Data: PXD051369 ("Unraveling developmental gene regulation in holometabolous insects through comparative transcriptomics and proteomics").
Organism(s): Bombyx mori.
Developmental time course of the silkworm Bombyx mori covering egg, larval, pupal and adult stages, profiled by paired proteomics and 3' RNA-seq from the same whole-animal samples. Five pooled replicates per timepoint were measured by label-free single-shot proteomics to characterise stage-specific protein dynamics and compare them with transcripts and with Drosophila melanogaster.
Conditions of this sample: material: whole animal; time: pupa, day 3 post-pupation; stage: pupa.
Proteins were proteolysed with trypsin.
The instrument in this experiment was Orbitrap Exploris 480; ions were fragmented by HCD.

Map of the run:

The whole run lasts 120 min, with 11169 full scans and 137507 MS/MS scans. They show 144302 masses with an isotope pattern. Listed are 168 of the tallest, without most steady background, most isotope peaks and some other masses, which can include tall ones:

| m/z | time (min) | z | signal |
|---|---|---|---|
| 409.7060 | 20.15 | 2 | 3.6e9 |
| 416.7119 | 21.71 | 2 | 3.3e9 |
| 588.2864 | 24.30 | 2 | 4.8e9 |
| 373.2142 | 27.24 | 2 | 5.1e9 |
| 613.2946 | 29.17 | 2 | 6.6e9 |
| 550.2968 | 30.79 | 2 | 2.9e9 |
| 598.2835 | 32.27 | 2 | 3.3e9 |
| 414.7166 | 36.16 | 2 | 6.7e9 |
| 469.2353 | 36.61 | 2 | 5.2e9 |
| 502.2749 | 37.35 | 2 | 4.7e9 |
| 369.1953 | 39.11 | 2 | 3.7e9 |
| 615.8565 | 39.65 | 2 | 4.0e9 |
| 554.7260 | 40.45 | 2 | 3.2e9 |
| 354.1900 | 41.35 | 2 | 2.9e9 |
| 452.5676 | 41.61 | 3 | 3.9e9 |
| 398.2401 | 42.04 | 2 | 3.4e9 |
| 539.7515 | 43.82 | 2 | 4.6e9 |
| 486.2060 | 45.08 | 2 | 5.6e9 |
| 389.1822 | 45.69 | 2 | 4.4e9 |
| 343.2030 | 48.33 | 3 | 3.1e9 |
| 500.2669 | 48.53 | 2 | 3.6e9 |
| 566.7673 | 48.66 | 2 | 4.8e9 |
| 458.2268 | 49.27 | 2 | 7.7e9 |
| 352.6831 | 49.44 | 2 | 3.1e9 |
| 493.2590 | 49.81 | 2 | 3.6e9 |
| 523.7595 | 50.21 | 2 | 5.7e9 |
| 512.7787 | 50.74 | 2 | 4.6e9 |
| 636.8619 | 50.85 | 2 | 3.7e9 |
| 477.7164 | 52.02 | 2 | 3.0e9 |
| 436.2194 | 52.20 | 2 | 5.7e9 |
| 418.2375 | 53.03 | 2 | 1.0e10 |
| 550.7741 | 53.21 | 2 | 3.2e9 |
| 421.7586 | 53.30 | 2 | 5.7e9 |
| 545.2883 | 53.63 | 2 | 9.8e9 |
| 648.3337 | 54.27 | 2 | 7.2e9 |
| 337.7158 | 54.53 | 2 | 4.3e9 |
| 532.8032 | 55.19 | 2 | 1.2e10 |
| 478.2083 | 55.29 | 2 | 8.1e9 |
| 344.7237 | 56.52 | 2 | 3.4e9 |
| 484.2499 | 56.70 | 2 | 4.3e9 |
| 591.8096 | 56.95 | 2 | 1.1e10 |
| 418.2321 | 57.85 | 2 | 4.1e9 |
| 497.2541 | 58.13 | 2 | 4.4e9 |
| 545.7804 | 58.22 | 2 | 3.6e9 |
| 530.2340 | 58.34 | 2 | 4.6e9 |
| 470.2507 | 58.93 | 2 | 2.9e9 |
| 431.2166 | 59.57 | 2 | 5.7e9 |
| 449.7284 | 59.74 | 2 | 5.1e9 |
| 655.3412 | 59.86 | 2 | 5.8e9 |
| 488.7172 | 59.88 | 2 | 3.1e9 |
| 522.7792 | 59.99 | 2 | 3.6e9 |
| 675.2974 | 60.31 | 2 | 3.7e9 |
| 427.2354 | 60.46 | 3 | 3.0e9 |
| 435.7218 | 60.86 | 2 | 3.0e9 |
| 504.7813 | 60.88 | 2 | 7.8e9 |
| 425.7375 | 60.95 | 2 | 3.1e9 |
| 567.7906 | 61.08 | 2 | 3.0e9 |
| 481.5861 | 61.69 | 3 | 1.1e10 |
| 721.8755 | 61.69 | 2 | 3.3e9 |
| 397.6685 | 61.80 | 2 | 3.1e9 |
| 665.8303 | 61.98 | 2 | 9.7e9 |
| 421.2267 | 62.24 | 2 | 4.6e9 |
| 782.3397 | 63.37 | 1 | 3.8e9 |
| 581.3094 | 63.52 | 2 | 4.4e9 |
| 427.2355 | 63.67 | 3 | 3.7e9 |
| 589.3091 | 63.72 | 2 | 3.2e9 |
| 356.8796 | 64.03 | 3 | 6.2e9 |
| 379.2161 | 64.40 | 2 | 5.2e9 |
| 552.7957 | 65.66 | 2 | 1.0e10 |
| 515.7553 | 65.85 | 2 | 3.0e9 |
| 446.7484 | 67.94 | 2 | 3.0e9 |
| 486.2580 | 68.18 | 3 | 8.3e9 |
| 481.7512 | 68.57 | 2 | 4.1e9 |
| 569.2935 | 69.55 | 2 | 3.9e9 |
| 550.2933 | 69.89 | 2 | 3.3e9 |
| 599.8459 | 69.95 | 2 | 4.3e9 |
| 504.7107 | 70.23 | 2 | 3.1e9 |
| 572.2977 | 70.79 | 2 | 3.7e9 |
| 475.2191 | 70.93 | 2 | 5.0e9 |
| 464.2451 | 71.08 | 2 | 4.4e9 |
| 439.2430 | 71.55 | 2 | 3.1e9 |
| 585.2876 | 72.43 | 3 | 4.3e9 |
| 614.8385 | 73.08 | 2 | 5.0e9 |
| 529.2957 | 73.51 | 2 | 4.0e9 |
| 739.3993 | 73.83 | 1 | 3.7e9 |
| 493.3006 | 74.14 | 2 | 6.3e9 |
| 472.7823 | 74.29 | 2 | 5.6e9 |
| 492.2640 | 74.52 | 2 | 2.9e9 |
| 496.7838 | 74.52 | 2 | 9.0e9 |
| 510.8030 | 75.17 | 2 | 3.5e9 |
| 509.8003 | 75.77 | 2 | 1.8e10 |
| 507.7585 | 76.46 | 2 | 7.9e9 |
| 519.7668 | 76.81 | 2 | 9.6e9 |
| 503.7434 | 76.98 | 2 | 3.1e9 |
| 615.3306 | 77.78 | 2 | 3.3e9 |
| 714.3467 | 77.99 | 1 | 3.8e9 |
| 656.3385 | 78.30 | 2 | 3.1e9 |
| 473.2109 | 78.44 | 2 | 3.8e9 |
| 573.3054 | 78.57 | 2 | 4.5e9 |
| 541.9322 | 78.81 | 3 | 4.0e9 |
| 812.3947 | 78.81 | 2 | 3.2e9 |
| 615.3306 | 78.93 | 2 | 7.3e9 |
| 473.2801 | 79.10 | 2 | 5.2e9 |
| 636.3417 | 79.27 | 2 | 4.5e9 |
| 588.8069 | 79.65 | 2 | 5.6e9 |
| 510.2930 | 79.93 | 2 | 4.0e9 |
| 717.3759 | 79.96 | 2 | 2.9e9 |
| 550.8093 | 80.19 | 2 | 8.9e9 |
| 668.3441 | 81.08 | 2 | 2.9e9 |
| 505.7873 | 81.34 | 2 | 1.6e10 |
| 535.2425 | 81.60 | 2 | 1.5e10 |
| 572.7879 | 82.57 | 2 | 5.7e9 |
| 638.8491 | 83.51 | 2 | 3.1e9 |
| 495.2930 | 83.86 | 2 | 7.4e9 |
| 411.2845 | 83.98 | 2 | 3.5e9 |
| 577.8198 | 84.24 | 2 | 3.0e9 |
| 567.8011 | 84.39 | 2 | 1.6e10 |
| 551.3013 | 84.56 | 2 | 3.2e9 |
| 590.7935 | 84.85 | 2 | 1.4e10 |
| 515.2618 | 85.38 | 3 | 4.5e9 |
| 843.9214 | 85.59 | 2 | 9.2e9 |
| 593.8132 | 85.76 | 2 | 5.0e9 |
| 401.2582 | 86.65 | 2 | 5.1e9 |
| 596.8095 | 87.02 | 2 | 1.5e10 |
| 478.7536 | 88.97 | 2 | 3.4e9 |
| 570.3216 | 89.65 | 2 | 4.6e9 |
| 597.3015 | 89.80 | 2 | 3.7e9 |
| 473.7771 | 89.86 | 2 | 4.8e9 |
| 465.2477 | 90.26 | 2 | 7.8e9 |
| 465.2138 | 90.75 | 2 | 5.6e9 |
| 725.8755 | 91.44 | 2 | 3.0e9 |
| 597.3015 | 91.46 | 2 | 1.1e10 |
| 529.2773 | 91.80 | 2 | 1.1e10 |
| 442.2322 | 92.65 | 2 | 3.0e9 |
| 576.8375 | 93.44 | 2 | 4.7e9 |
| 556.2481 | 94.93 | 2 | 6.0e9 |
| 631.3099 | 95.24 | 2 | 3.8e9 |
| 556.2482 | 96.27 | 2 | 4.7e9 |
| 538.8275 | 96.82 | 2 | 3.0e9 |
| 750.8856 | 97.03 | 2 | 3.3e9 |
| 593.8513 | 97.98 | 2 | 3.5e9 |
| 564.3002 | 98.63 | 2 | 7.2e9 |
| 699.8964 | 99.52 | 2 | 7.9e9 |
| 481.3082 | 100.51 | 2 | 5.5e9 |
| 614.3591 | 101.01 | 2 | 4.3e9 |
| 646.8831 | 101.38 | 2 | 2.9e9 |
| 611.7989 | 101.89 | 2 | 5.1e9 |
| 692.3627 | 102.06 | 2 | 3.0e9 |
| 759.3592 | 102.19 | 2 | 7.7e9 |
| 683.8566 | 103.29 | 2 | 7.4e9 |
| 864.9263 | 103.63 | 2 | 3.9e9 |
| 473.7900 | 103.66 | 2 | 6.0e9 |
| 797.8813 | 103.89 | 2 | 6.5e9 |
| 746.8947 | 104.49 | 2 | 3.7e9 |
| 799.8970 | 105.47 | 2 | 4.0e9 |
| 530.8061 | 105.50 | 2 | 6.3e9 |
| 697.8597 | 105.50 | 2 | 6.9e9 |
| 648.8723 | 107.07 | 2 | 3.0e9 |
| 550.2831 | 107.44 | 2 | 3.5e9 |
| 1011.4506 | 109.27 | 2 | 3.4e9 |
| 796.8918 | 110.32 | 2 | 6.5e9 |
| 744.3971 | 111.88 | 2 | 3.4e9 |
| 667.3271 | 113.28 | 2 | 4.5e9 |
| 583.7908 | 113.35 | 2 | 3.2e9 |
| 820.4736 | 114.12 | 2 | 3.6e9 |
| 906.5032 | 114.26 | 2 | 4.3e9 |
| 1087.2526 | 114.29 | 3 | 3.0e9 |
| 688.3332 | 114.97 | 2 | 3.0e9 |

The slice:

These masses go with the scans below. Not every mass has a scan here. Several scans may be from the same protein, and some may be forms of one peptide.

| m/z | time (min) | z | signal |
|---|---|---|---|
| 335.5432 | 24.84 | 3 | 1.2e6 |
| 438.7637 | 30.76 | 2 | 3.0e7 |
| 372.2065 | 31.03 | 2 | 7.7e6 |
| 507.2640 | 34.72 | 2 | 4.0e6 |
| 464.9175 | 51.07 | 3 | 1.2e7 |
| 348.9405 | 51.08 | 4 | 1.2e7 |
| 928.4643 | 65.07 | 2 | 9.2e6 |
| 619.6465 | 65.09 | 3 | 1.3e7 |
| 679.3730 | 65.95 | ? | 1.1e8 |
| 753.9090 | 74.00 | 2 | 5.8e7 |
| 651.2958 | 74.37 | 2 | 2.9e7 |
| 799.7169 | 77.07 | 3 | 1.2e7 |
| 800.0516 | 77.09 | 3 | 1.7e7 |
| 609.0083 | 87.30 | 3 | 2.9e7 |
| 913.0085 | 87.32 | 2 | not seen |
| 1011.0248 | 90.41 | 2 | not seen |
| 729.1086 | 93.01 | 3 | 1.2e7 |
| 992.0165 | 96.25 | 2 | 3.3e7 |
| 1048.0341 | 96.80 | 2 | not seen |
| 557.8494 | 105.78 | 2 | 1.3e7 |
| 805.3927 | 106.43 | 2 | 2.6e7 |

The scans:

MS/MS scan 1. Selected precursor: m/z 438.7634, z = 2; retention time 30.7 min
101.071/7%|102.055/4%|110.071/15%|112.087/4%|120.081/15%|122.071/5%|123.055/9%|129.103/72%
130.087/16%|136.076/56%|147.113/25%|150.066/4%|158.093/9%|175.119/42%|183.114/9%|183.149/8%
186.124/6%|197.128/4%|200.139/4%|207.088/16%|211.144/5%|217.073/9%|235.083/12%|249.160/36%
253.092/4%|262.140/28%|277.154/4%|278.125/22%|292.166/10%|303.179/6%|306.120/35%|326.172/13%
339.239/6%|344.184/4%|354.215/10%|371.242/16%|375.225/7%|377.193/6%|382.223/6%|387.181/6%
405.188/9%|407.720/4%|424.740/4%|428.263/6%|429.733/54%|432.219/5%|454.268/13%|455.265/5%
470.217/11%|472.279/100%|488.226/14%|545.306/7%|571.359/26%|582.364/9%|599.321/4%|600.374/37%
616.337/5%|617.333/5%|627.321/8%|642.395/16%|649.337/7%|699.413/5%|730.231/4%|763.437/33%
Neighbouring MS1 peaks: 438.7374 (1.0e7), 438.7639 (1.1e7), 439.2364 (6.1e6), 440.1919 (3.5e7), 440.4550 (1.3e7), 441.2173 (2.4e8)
Candidate: IYKPIDK - confident, 99%
Source protein: Cuticle protein (101739838, A0A8R2APJ6)
Peak labels:
- 147.113: y1
- 262.140: y2
- 375.225: y3
- 472.279: y4
- 600.374: y5
- 763.437: y6
- 382.223: y6^2
- 277.154: b2
- 129.103: y1-18
- 130.087: y1-17
- 454.268: y4-18
- 582.364: y5-18
- 249.160: a2
- 326.172: PID internal
- 339.239: KPI internal
- 136.076: Imm-Y

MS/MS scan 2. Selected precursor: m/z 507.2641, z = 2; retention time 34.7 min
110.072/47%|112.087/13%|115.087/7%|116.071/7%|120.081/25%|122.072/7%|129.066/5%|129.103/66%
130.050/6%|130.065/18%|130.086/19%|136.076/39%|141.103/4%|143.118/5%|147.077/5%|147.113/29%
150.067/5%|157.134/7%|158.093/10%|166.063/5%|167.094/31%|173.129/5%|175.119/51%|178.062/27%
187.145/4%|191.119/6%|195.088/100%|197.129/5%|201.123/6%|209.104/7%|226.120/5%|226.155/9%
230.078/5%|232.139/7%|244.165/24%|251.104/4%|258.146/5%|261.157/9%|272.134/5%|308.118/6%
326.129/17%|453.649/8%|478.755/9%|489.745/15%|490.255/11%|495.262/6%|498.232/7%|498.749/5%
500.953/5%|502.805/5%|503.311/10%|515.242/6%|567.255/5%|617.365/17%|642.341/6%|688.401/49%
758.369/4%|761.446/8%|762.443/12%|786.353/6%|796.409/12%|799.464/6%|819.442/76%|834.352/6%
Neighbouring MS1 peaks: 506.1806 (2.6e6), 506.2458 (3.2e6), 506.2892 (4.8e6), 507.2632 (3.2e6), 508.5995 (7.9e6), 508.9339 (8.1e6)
Candidate: GHMATIVER - confident, 99%
Source protein: DBB domain-containing protein (A0A8R2C7S9)
Peak labels:
- 175.119: y1
- 617.365: y5
- 688.401: y6
- 819.442: y7
- 478.755: y8^2
- 195.088: b2
- 326.129: b3
- 158.093: y1-17
- 308.118: b3-18
- 167.094: a2
- 498.749: prec-17^2
- 110.072: Imm-H
- 112.087: Imm-R-17

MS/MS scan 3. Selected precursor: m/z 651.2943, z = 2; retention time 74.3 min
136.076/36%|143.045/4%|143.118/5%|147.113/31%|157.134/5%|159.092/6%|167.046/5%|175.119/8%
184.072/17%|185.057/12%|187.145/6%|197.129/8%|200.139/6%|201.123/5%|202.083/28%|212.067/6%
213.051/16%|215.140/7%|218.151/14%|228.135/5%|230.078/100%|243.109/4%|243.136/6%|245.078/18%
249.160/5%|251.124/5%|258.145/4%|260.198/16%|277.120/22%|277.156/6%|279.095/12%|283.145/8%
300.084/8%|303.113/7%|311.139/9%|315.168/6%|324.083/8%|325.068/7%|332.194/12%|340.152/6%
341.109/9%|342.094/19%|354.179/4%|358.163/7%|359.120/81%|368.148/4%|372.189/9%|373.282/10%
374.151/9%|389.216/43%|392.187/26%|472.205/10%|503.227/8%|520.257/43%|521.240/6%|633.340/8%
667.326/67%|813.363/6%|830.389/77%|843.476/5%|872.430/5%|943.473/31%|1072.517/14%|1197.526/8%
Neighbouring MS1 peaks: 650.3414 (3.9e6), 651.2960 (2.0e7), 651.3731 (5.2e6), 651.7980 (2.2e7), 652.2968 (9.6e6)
Candidate: NDELYFMGNAK - confident, 99%
Source protein: Uncharacterized protein (A0A8R2C4T9)
Peak labels:
- 147.113: y1
- 218.151: y2
- 332.194: y3
- 389.216: y4
- 520.257: y5
- 667.326: y6
- 830.389: y7
- 943.473: y8
- 1072.517: y9
- 230.078: b2
- 359.120: b3
- 472.205: b4
- 200.139: y2-18
- 201.123: y2-17
- 315.168: y3-17
- 372.189: y4-17
- 503.227: y5-17
- 813.363: y7-17
- 212.067: b2-18
- 213.051: b2-17
- 341.109: b3-18
- 342.094: b3-17
- 202.083: a2
- 215.140: EL-28 internal
- 243.109: GNA internal
- 243.136: EL internal
- 245.078: DE internal
- 249.160: LY-28 internal
- 277.156: LY internal
- 283.145: YF-28 internal
- 303.113: MGN internal
- 311.139: YF internal
- 340.152: DEL-18 internal
- 358.163: DEL internal
- 374.151: MGNA internal
- 136.076: Imm-Y

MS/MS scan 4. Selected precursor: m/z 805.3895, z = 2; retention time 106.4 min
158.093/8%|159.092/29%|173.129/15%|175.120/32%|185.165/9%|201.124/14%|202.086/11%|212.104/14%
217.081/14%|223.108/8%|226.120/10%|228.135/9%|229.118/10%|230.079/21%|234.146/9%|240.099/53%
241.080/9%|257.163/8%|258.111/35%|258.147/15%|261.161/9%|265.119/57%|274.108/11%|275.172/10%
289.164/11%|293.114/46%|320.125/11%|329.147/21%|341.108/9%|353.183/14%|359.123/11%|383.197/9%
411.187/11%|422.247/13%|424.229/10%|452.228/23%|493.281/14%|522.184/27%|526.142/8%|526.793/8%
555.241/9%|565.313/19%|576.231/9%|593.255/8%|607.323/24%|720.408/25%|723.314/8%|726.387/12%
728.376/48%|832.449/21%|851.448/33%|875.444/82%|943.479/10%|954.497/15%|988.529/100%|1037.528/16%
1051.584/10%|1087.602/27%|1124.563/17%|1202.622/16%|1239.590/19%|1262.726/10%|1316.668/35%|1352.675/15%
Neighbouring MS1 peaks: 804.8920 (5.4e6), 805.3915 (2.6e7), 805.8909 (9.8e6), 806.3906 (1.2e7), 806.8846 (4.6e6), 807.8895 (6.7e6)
Candidate: EQLDSWMLNAFQK - confident, 99%
Source protein: DBB domain-containing protein (A0A8R2C7S9)
Peak labels:
- 275.172: y2
- 422.247: y3
- 493.281: y4
- 607.323: y5
- 720.408: y6
- 851.448: y7
- 1037.528: y8
- 1124.563: y9
- 1239.590: y10
- 1352.675: y11
- 258.111: b2
- 257.163: y2-18
- 258.147: y2-17
- 240.099: b2-18
- 241.080: b2-17
- 353.183: b3-18
- 555.241: b5-18
- 159.092: Imm-W

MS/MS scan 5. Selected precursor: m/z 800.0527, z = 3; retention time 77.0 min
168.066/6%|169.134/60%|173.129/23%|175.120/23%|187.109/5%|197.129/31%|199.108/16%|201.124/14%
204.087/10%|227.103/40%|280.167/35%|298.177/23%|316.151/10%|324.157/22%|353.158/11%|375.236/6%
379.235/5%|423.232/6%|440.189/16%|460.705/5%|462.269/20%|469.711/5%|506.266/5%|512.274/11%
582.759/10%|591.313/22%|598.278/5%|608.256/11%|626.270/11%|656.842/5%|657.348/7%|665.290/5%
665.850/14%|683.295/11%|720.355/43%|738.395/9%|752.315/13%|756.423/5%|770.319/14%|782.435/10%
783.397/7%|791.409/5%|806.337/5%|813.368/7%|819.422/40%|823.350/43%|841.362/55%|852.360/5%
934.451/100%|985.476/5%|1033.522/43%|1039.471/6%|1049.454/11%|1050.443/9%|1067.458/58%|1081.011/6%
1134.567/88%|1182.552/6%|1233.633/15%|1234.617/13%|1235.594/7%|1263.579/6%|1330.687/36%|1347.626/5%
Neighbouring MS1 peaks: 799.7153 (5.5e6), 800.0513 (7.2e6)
Candidate: NTHSWGSAPEPVTVDVEESSIR selected as M+1 - confident, 99%
Source protein: Uncharacterized protein (A0A8R2C4T9)
Peak labels:
- 175.120: y1
- 375.236: y3
- 462.269: y4
- 591.313: y5
- 720.355: y6
- 819.422: y7
- 934.451: y8
- 1033.522: y9
- 1134.567: y10
- 1233.633: y11
- 1330.687: y12
- 665.850: y12^2
- 353.158: b3
- 440.189: b4
- 626.270: b5
- 683.295: b6
- 770.319: b7
- 841.362: b8
- 469.711: b9^2
- 1067.458: b10
- 582.759: b11^2
- 1263.579: b12
- 656.842: y12-18^2
- 608.256: b5-18
- 752.315: b7-18
- 823.350: b8-18
- 460.705: b9-18^2
- 1049.454: b10-18
- 598.278: a5
- 813.368: a8
- 169.134: PV-28 internal
- 173.129: VT-28 internal
- 197.129: PV internal
- 199.108: PE-28 internal
- 201.124: VT internal
- 227.103: PE internal
- 280.167: PVT-18 internal
- 298.177: PVT internal
- 316.151: TVD internal
- 324.157: PEP internal
- 512.274: PVTVD internal
- 657.348: y12-18^2 13C

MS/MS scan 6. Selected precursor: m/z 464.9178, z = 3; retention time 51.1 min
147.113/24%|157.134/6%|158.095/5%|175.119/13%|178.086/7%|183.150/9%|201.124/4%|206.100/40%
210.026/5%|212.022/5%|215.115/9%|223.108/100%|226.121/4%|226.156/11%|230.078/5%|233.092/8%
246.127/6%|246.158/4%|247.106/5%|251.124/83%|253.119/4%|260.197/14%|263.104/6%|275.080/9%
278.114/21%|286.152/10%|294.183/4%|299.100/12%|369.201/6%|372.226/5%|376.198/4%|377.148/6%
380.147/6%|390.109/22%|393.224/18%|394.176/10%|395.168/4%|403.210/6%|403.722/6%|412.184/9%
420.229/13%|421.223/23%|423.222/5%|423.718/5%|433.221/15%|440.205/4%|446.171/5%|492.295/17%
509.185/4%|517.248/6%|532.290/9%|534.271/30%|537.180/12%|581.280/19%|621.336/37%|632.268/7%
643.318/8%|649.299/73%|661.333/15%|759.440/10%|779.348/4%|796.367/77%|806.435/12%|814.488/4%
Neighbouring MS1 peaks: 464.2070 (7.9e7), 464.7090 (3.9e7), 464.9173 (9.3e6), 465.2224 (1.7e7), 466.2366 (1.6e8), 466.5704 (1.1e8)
Candidate: unknown

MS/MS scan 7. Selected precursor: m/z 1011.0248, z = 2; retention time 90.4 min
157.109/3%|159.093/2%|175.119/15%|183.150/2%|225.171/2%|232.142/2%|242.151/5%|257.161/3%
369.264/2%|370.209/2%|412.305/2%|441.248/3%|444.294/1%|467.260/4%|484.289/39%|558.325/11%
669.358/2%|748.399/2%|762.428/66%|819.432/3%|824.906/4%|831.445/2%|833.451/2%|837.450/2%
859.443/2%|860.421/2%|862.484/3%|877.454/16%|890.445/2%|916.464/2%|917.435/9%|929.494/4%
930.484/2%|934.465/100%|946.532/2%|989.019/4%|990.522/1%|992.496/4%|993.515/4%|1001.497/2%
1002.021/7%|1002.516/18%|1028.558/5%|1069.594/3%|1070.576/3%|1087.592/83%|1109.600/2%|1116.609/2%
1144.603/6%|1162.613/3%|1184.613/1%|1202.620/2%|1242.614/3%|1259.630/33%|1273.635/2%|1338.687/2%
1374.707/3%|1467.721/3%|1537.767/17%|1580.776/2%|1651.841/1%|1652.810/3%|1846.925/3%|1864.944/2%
Candidate: IQQAIENDYLFQPSNIK - probable, 90%
Source protein: DBB domain-containing protein (A0A8R2C7S9)
Peak labels:
- 558.325: y5
- 833.451: y7
- 946.532: y8
- 1109.600: y9
- 1338.687: y11
- 1467.721: y12
- 1580.776: y13
- 1651.841: y14
- 890.445: y15^2
- 242.151: b2
- 370.209: b3
- 441.248: b4
- 669.358: y6-17
- 929.494: y8-17
- 1002.021: prec-18^2
- 1002.516: prec-17^2

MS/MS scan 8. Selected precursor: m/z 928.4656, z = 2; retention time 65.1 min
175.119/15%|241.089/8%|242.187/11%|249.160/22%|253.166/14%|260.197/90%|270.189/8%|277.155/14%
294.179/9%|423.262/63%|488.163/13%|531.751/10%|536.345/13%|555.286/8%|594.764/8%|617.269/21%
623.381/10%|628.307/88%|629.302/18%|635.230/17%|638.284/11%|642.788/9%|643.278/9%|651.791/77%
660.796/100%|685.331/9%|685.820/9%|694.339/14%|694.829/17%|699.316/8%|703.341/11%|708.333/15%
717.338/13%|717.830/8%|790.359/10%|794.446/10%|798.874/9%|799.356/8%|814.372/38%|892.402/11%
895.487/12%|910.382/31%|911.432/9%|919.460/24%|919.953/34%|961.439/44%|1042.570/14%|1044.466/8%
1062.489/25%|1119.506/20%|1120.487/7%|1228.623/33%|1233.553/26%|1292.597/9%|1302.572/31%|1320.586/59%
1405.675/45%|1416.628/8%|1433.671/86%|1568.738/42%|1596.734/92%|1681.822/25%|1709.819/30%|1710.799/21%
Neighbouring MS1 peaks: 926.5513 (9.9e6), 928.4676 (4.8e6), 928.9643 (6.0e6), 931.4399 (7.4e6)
Candidate: LRENDGEFTGNSLYIK - confident, 99%
Source protein: Uncharacterized protein (A0A8R2C4T9)
Peak labels:
- 260.197: y2
- 423.262: y3
- 536.345: y4
- 623.381: y5
- 794.446: y7
- 895.487: y8
- 1228.623: y11
- 628.307: b5
- 685.331: b6
- 814.372: b7
- 961.439: b8
- 1062.489: b9
- 531.751: b9^2
- 1119.506: b10
- 1233.553: b11
- 1320.586: b12
- 660.796: b12^2
- 1433.671: b13
- 717.338: b13^2
- 1596.734: b14
- 798.874: b14^2
- 1709.819: b15
- 242.187: y2-18
- 1568.738: y14-18
- 253.166: b2-17
- 1302.572: b12-18
- 651.791: b12-18^2
- 708.333: b13-18^2
- 790.359: b14-17^2
- 1292.597: a12
- 1405.675: a13
- 1681.822: a15
- 919.460: prec-18^2
- 919.953: prec-17^2
- 249.160: LY-28 internal
- 277.155: LY internal

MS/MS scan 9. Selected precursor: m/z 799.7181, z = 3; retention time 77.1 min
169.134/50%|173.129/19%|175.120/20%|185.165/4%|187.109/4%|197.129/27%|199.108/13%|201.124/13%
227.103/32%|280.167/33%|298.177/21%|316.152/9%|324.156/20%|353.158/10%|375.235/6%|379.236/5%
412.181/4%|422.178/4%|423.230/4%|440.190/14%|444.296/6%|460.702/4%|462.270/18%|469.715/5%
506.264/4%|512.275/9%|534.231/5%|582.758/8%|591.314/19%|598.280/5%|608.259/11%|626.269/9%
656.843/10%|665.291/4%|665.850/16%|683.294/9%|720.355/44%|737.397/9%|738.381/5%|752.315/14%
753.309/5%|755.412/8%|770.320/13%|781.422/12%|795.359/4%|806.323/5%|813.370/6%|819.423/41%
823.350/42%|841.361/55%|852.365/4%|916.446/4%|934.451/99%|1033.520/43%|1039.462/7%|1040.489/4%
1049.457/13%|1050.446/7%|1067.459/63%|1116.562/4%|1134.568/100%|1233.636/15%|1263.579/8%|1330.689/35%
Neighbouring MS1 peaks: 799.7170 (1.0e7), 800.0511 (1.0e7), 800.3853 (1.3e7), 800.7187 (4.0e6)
Candidate: NTHSWGSAPEPVTVDVEESSIR - confident, 99%
Source protein: Uncharacterized protein (A0A8R2C4T9)
Peak labels:
- 175.120: y1
- 375.235: y3
- 462.270: y4
- 591.314: y5
- 720.355: y6
- 819.423: y7
- 934.451: y8
- 1033.520: y9
- 1134.568: y10
- 1233.636: y11
- 1330.689: y12
- 665.850: y12^2
- 353.158: b3
- 440.190: b4
- 626.269: b5
- 683.294: b6
- 770.320: b7
- 841.361: b8
- 469.715: b9^2
- 1067.459: b10
- 534.231: b10^2
- 582.758: b11^2
- 1263.579: b12
- 916.446: y8-18
- 1116.562: y10-18
- 656.843: y12-18^2
- 422.178: b4-18
- 608.259: b5-18
- 752.315: b7-18
- 823.350: b8-18
- 412.181: b8-18^2
- 460.702: b9-18^2
- 1049.457: b10-18
- 813.370: a8
- 1039.462: a10
- 169.134: PV-28 internal
- 173.129: VT-28 internal
- 197.129: PV internal
- 199.108: PE-28 internal
- 201.124: VT internal
- 227.103: PE internal
- 280.167: PVT-18 internal
- 298.177: PVT internal
- 316.152: TVD internal
- 324.156: PEP internal
- 512.275: PVTVD internal

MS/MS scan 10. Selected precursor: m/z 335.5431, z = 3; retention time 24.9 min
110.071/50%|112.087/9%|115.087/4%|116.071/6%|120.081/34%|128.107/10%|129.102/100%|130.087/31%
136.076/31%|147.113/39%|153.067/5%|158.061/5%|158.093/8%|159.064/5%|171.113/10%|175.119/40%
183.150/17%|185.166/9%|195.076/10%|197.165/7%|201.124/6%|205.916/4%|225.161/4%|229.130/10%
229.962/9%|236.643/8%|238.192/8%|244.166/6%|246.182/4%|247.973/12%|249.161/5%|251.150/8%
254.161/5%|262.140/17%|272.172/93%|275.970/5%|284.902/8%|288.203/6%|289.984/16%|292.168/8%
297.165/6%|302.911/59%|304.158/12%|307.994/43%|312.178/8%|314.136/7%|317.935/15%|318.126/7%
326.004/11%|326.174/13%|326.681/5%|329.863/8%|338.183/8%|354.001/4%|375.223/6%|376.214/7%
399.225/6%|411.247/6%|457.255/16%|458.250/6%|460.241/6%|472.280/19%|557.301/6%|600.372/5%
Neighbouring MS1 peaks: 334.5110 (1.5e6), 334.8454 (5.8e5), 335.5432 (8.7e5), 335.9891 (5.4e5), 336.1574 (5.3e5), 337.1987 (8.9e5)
Compared with scan 1, the neutral mass is about 128.10 Da heavier. Shared peaks include scan 1's y1, y2, y3, y4 and y5.
Candidate: KIYKPIDK - confident, 99%
Source protein: Cuticle protein (101739838, A0A8R2APJ6)
Peak labels:
- 147.113: y1
- 262.140: y2
- 375.223: y3
- 472.280: y4
- 236.643: y4^2
- 600.372: y5
- 129.102: y1-18
- 130.087: y1-17
- 225.161: b2-17
- 136.076: Imm-Y

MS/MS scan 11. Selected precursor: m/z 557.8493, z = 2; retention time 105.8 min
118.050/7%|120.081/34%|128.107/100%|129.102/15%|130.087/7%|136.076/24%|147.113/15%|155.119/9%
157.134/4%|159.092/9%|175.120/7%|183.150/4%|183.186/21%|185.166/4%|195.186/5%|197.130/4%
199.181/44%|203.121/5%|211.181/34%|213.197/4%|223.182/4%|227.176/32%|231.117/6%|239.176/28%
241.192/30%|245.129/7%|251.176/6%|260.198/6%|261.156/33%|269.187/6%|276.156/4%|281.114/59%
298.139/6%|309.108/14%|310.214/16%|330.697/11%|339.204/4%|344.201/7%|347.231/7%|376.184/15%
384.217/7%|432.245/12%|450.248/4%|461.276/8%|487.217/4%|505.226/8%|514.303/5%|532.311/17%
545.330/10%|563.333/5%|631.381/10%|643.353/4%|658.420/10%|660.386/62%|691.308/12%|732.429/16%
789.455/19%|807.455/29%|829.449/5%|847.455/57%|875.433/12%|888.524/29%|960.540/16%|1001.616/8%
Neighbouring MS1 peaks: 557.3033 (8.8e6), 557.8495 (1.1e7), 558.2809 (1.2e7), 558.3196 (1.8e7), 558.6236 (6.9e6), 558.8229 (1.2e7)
Candidate: ILVMLLGVEK - confident, 99%
Source protein: DBB domain-containing protein (A0A8R2C7S9)
Peak labels:
- 147.113: y1
- 276.156: y2
- 432.245: y4
- 545.330: y5
- 658.420: y6
- 789.455: y7
- 888.524: y8
- 1001.616: y9
- 227.176: b2
- 129.102: y1-18
- 130.087: y1-17
- 199.181: a2

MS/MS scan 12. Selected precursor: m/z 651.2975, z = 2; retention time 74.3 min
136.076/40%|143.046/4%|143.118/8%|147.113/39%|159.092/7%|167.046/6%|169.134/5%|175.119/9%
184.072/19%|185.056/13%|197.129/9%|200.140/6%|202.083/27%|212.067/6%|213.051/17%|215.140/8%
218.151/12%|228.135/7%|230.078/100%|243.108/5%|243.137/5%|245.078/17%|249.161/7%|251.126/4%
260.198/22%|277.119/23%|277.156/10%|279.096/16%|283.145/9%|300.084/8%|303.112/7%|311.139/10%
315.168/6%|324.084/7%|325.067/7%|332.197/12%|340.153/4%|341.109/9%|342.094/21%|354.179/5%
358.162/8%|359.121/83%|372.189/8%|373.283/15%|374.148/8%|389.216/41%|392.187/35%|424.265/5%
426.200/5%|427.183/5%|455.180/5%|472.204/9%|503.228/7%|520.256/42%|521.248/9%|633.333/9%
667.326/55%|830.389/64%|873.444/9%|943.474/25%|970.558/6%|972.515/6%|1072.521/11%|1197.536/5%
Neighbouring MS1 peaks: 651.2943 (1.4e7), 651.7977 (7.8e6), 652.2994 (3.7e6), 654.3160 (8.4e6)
The same precursor as scan 3 and at about the same time. Recurring here: that scan's y2, y3, y4, y5, y6, y7, y8 and y9.
Candidate: NDELYFMGNAK - confident, 99%
Source protein: Uncharacterized protein (A0A8R2C4T9)
Peak labels:
- 147.113: y1
- 218.151: y2
- 332.197: y3
- 389.216: y4
- 520.256: y5
- 667.326: y6
- 830.389: y7
- 943.474: y8
- 1072.521: y9
- 230.078: b2
- 359.121: b3
- 472.204: b4
- 200.140: y2-18
- 315.168: y3-17
- 372.189: y4-17
- 503.228: y5-17
- 212.067: b2-18
- 213.051: b2-17
- 341.109: b3-18
- 342.094: b3-17
- 455.180: b4-17
- 202.083: a2
- 215.140: EL-28 internal
- 243.108: GNA internal
- 243.137: EL internal
- 245.078: DE internal
- 249.161: LY-28 internal
- 277.156: LY internal
- 283.145: YF-28 internal
- 303.112: MGN internal
- 311.139: YF internal
- 340.153: DEL-18 internal
- 358.162: DEL internal
- 374.148: MGNA internal
- 136.076: Imm-Y

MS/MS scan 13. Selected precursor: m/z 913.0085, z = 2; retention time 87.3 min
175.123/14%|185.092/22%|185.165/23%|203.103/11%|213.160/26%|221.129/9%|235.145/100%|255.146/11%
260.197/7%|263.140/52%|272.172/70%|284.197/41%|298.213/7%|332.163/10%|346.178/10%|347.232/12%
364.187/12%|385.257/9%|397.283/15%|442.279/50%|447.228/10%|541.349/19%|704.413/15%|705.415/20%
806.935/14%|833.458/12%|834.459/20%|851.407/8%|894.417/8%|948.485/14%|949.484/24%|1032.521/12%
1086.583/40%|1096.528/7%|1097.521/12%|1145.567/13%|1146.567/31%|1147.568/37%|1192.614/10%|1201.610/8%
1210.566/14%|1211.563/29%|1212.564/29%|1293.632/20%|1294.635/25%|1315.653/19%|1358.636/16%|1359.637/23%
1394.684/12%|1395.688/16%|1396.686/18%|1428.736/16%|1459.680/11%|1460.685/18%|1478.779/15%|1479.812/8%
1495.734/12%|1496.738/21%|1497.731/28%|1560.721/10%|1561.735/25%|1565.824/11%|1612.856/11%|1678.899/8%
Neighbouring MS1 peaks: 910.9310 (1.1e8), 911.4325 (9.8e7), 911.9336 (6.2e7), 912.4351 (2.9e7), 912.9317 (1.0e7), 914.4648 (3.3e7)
Candidate: VIALLNDPIREEDSIK - confident, 99%
Source protein: DBB domain-containing protein (A0A8R2C7S9)
Peak labels:
- 260.197: y2
- 347.232: y3
- 1086.583: y9
- 1201.610: y10
- 1315.653: y11
- 1428.736: y12
- 1612.856: y14
- 806.935: y14^2
- 213.160: b2
- 284.197: b3
- 397.283: b4
- 1478.779: b13
- 1565.824: b14
- 1678.899: b15
- 185.165: a2
- 298.213: IAL internal

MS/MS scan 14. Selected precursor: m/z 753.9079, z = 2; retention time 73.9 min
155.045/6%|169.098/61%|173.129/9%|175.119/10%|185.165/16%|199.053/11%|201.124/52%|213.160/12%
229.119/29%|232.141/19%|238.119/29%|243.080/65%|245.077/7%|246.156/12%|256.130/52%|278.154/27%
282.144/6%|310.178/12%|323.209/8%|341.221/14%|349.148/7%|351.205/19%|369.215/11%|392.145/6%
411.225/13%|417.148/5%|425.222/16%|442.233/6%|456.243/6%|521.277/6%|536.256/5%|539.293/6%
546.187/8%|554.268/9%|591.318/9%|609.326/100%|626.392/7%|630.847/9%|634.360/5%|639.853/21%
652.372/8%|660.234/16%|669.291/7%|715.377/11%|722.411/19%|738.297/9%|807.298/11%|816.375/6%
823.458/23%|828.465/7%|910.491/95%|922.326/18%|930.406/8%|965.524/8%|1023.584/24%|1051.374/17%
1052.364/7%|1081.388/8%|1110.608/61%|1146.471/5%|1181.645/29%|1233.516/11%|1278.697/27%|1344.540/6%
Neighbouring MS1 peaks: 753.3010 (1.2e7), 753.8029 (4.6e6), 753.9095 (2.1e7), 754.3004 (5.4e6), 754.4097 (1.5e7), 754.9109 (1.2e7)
Candidate: VEPASISTLPTTYK - confident, 99%
Source protein: Uncharacterized protein (A0A8R2C4T9)
Peak labels:
- 310.178: y2
- 411.225: y3
- 609.326: y5
- 722.411: y6
- 823.458: y7
- 910.491: y8
- 1023.584: y9
- 1110.608: y10
- 1181.645: y11
- 1278.697: y12
- 639.853: y12^2
- 229.119: b2
- 630.847: y12-18^2
- 201.124: a2
- 169.098: PA internal
- 238.119: PAS-18 internal
- 256.130: PAS internal
- 369.215: PASI internal

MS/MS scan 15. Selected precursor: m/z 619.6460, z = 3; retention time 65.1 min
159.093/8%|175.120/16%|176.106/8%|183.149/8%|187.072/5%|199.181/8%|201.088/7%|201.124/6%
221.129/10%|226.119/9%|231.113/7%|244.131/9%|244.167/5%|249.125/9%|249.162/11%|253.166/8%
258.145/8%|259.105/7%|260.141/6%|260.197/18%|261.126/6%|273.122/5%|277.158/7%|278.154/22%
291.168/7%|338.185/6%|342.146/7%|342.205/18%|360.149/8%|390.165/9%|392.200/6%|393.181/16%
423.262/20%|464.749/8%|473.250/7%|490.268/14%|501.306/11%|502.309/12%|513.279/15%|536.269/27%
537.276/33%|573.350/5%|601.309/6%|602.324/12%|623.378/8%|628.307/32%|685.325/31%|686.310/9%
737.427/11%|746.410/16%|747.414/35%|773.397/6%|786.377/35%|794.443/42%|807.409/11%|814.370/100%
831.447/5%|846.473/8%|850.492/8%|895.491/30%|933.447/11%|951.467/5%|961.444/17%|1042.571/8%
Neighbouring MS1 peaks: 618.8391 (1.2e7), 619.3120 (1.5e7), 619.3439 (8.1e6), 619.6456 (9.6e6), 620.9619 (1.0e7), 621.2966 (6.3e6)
Candidate: LRENDGEFTGNSLYIK selected as M+1 - confident, 99%
Source protein: Uncharacterized protein (A0A8R2C4T9)
Peak labels:
- 260.197: y2
- 423.262: y3
- 623.378: y5
- 737.427: y6
- 794.443: y7
- 895.491: y8
- 513.279: b4
- 628.307: b5
- 685.325: b6
- 814.370: b7
- 961.444: b8
- 253.166: b2-17
- 786.377: a7
- 933.447: a8
- 259.105: GNS internal
- 273.122: TGN internal
- 360.149: TGNS internal

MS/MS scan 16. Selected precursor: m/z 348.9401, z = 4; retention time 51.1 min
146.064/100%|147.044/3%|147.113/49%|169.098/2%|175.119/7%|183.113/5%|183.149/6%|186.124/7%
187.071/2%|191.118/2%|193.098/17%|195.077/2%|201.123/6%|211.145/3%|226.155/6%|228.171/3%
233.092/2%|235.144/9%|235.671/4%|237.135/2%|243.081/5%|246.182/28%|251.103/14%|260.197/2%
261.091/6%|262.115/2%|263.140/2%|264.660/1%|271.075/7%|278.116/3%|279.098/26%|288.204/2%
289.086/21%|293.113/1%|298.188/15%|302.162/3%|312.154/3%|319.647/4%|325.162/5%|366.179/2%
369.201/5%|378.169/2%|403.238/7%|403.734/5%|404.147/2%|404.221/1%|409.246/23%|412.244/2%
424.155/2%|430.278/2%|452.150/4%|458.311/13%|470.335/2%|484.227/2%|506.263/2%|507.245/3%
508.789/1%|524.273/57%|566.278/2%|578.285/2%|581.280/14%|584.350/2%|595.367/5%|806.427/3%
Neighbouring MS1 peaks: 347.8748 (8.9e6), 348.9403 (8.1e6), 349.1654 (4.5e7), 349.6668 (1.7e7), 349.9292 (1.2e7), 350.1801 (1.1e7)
Candidate: YNVPLPKPN[+0.9840]GHR - probable, 90%
Source protein: Uncharacterized protein (A0A8R2C4T9)
Peak labels:
- 175.119: y1
- 369.201: y3
- 484.227: y4
- 581.280: y5
- 806.427: y7
- 508.789: y9^2
- 278.116: b2
- 261.091: b2-17

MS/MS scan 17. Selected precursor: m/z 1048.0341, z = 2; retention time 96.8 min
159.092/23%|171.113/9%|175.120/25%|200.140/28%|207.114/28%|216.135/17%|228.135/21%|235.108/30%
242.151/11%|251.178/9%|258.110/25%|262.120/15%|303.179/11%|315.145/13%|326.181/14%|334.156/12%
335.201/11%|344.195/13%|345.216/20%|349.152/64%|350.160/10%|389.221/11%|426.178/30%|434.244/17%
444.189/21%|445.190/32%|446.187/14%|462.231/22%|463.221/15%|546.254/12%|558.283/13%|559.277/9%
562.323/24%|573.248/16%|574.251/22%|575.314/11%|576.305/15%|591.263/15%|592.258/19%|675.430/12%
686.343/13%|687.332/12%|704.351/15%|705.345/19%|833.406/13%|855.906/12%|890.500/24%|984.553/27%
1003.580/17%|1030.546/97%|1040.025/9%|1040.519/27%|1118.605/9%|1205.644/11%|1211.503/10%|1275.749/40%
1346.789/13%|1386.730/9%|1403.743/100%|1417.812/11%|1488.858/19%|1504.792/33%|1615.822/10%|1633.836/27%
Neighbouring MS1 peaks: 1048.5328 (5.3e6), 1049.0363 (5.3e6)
Candidate: SFNIETPTSDISQINLSTK - confident, 99%
Source protein: DBB domain-containing protein (A0A8R2C7S9)
Peak labels:
- 562.323: y5
- 890.500: y8
- 1003.580: y9
- 1118.605: y10
- 1205.644: y11
- 1403.743: y13
- 1504.792: y14
- 1633.836: y15
- 235.108: b2
- 349.152: b3
- 462.231: b4
- 1386.730: y13-17
- 1615.822: y15-18
- 574.251: b5-17
- 207.114: a2
- 434.244: a4

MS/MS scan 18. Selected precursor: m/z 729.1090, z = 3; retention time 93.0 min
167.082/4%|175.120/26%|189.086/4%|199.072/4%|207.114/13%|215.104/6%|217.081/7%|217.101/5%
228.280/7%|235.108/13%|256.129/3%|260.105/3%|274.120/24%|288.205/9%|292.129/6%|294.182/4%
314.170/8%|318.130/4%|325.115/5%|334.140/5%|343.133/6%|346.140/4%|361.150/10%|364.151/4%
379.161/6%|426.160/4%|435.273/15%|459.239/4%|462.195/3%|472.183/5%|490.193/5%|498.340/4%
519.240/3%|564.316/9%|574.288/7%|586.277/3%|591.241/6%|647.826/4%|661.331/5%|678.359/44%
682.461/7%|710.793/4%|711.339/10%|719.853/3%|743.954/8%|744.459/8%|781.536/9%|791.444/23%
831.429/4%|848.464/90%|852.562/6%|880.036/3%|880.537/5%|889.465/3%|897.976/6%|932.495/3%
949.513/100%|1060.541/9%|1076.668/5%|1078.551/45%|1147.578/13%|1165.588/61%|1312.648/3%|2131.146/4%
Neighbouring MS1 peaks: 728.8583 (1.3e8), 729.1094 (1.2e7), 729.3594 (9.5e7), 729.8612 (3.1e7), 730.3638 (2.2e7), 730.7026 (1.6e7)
Candidate: unidentified

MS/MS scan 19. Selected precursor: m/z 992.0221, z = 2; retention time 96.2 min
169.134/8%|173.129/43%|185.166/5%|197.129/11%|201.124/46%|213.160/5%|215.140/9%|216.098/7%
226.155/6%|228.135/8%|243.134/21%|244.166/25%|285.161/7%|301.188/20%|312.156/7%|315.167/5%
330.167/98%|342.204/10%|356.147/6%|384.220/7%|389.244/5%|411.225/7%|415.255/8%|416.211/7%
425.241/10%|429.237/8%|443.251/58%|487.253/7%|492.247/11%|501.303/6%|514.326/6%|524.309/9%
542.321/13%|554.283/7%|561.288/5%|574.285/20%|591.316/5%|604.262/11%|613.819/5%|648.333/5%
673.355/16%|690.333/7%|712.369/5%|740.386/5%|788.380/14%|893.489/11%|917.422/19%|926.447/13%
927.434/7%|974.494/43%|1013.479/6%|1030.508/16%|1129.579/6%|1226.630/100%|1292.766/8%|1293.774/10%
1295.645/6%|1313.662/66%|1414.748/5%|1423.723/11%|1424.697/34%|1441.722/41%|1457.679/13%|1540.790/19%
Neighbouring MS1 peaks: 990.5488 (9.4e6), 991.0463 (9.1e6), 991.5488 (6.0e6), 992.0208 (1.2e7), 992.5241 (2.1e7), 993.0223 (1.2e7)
Candidate: SIELVQSPVIEDVSADGPK - confident, 99%
Source protein: Uncharacterized protein (A0A8R2C4T9)
Peak labels:
- 244.166: y2
- 301.188: y3
- 416.211: y4
- 487.253: y5
- 574.285: y6
- 673.355: y7
- 788.380: y8
- 917.422: y9
- 1030.508: y10
- 1129.579: y11
- 1226.630: y12
- 613.819: y12^2
- 1313.662: y13
- 1441.722: y14
- 1540.790: y15
- 201.124: b2
- 330.167: b3
- 443.251: b4
- 542.321: b5
- 226.155: y2-18
- 1013.479: y10-17
- 1295.645: y13-18
- 648.333: y13-18^2
- 1423.723: y14-18
- 1424.697: y14-17
- 312.156: b3-18
- 425.241: b4-18
- 524.309: b5-18
- 740.386: b7-17
- 173.129: a2
- 415.255: a4
- 514.326: a5
- 169.134: PV-28 internal
- 185.166: LV-28 internal
- 197.129: PV internal
- 213.160: LV internal
- 215.140: IE-28 internal
- 216.098: QS internal
- 228.135: VQ internal
- 243.134: IE internal
- 315.167: VQS internal
- 342.204: ELV internal
- 554.283: PVIED internal

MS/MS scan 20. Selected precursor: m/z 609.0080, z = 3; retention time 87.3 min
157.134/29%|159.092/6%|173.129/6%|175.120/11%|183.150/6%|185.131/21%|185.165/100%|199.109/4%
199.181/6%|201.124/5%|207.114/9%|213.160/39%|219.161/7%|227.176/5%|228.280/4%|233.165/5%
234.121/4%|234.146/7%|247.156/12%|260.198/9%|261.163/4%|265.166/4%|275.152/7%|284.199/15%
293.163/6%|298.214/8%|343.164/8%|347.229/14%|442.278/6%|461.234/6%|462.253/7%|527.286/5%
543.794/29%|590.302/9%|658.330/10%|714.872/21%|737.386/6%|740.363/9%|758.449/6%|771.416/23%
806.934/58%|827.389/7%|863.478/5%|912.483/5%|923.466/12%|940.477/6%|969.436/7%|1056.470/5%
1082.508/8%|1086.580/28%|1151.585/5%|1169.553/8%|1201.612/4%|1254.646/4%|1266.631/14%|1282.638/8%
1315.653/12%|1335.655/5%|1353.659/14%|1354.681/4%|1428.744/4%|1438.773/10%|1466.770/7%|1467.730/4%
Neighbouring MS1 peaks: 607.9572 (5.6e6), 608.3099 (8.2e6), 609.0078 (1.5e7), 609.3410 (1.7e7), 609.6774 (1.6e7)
Same neutral mass as scan 13, at another charge and at about the same time. Shared peaks include scan 13's b3, y2, y3, y9, y10, y11, y12 and y14^2.
Candidate: VIALLNDPIREEDSIK - confident, 99%
Source protein: DBB domain-containing protein (A0A8R2C7S9)
Peak labels:
- 260.198: y2
- 347.229: y3
- 462.253: y4
- 1086.580: y9
- 543.794: y9^2
- 1201.612: y10
- 1315.653: y11
- 658.330: y11^2
- 1428.744: y12
- 714.872: y12^2
- 771.416: y13^2
- 806.934: y14^2
- 863.478: y15^2
- 213.160: b2
- 284.199: b3
- 185.165: a2
- 157.134: IA-28 internal
- 173.129: SI-28 internal
- 185.131: IA internal
- 199.181: LL-28 internal
- 201.124: SI internal
- 227.176: LL internal
- 298.214: IAL internal
- 343.164: LND internal
- 740.363: PIREED internal

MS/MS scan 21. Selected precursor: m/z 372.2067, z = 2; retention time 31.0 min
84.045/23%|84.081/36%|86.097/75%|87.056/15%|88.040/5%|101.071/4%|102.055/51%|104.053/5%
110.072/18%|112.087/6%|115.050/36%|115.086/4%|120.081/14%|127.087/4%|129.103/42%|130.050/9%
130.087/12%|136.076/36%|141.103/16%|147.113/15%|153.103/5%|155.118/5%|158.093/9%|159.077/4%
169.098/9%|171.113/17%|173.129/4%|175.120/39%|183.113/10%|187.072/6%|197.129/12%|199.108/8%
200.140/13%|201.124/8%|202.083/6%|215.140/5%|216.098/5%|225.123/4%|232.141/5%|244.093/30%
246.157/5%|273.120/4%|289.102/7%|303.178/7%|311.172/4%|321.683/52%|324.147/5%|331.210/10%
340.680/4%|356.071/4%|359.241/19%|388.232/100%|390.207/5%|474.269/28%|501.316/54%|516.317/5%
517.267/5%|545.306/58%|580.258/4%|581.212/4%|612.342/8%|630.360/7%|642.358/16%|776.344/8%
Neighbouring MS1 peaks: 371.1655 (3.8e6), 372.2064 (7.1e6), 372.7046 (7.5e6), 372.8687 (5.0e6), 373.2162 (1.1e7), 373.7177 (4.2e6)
Candidate: TPADLAR - probable, 95%
Source protein: DBB domain-containing protein (A0A8R2C7S9)
Peak labels:
- 175.120: y1
- 246.157: y2
- 359.241: y3
- 474.269: y4
- 545.306: y5
- 642.358: y6
- 321.683: y6^2
- 199.108: b2
- 158.093: y1-17
- 171.113: a2
- 86.097: Imm-L/I
- 88.040: Imm-D
- 112.087: Imm-R-17

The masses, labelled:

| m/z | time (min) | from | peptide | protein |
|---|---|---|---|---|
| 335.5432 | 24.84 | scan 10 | KIYKPIDK | Cuticle protein (A0A8R2APJ6) |
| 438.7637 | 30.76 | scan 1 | IYKPIDK | Cuticle protein (A0A8R2APJ6) |
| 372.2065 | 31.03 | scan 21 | TPADLAR | DBB domain-containing protein (A0A8R2C7S9) |
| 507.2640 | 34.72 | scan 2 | GHMATIVER | DBB domain-containing protein (A0A8R2C7S9) |
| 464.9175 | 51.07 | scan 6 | unknown | - |
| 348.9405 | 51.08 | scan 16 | YNVPLPKPN[+0.9840]GHR | Uncharacterized protein (A0A8R2C4T9) |
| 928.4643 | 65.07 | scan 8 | LRENDGEFTGNSLYIK | Uncharacterized protein (A0A8R2C4T9) |
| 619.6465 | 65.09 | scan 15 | LRENDGEFTGNSLYIK selected as M+1 | Uncharacterized protein (A0A8R2C4T9) |
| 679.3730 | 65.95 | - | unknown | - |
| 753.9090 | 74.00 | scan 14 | VEPASISTLPTTYK | Uncharacterized protein (A0A8R2C4T9) |
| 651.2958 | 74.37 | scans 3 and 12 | NDELYFMGNAK | Uncharacterized protein (A0A8R2C4T9) |
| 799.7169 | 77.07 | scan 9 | NTHSWGSAPEPVTVDVEESSIR | Uncharacterized protein (A0A8R2C4T9) |
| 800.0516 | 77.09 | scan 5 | NTHSWGSAPEPVTVDVEESSIR selected as M+1 | Uncharacterized protein (A0A8R2C4T9) |
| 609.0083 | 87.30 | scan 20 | VIALLNDPIREEDSIK | DBB domain-containing protein (A0A8R2C7S9) |
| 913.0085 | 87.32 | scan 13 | VIALLNDPIREEDSIK | DBB domain-containing protein (A0A8R2C7S9) |
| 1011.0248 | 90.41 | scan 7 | IQQAIENDYLFQPSNIK | DBB domain-containing protein (A0A8R2C7S9) |
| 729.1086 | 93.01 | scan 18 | unknown | - |
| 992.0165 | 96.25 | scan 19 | SIELVQSPVIEDVSADGPK | Uncharacterized protein (A0A8R2C4T9) |
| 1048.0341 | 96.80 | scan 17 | SFNIETPTSDISQINLSTK | DBB domain-containing protein (A0A8R2C7S9) |
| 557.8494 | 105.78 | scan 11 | ILVMLLGVEK | DBB domain-containing protein (A0A8R2C7S9) |
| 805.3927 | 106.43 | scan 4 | EQLDSWMLNAFQK | DBB domain-containing protein (A0A8R2C7S9) |

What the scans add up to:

- Scans 1 and 10: 2 peptides of Cuticle protein (101739838, A0A8R2APJ6). These scans cover residues 19-26 of its 143 residues.
- Scans 2, 4, 7, 11, 13, 17, 20 and 21: 7 peptides of DBB domain-containing protein (A0A8R2C7S9). These scans cover residues 293-302, 372-387, 476-488, 553-559, 688-704, 740-758 and 965-973 of its 1022 residues.
- Scans 3, 5, 8, 9, 12, 14, 15, 16 and 19: 6 peptides of Uncharacterized protein (A0A8R2C4T9). These scans cover residues 67-80, 105-115, 213-228, 346-364, 395-406 and 430-451 of its 485 residues.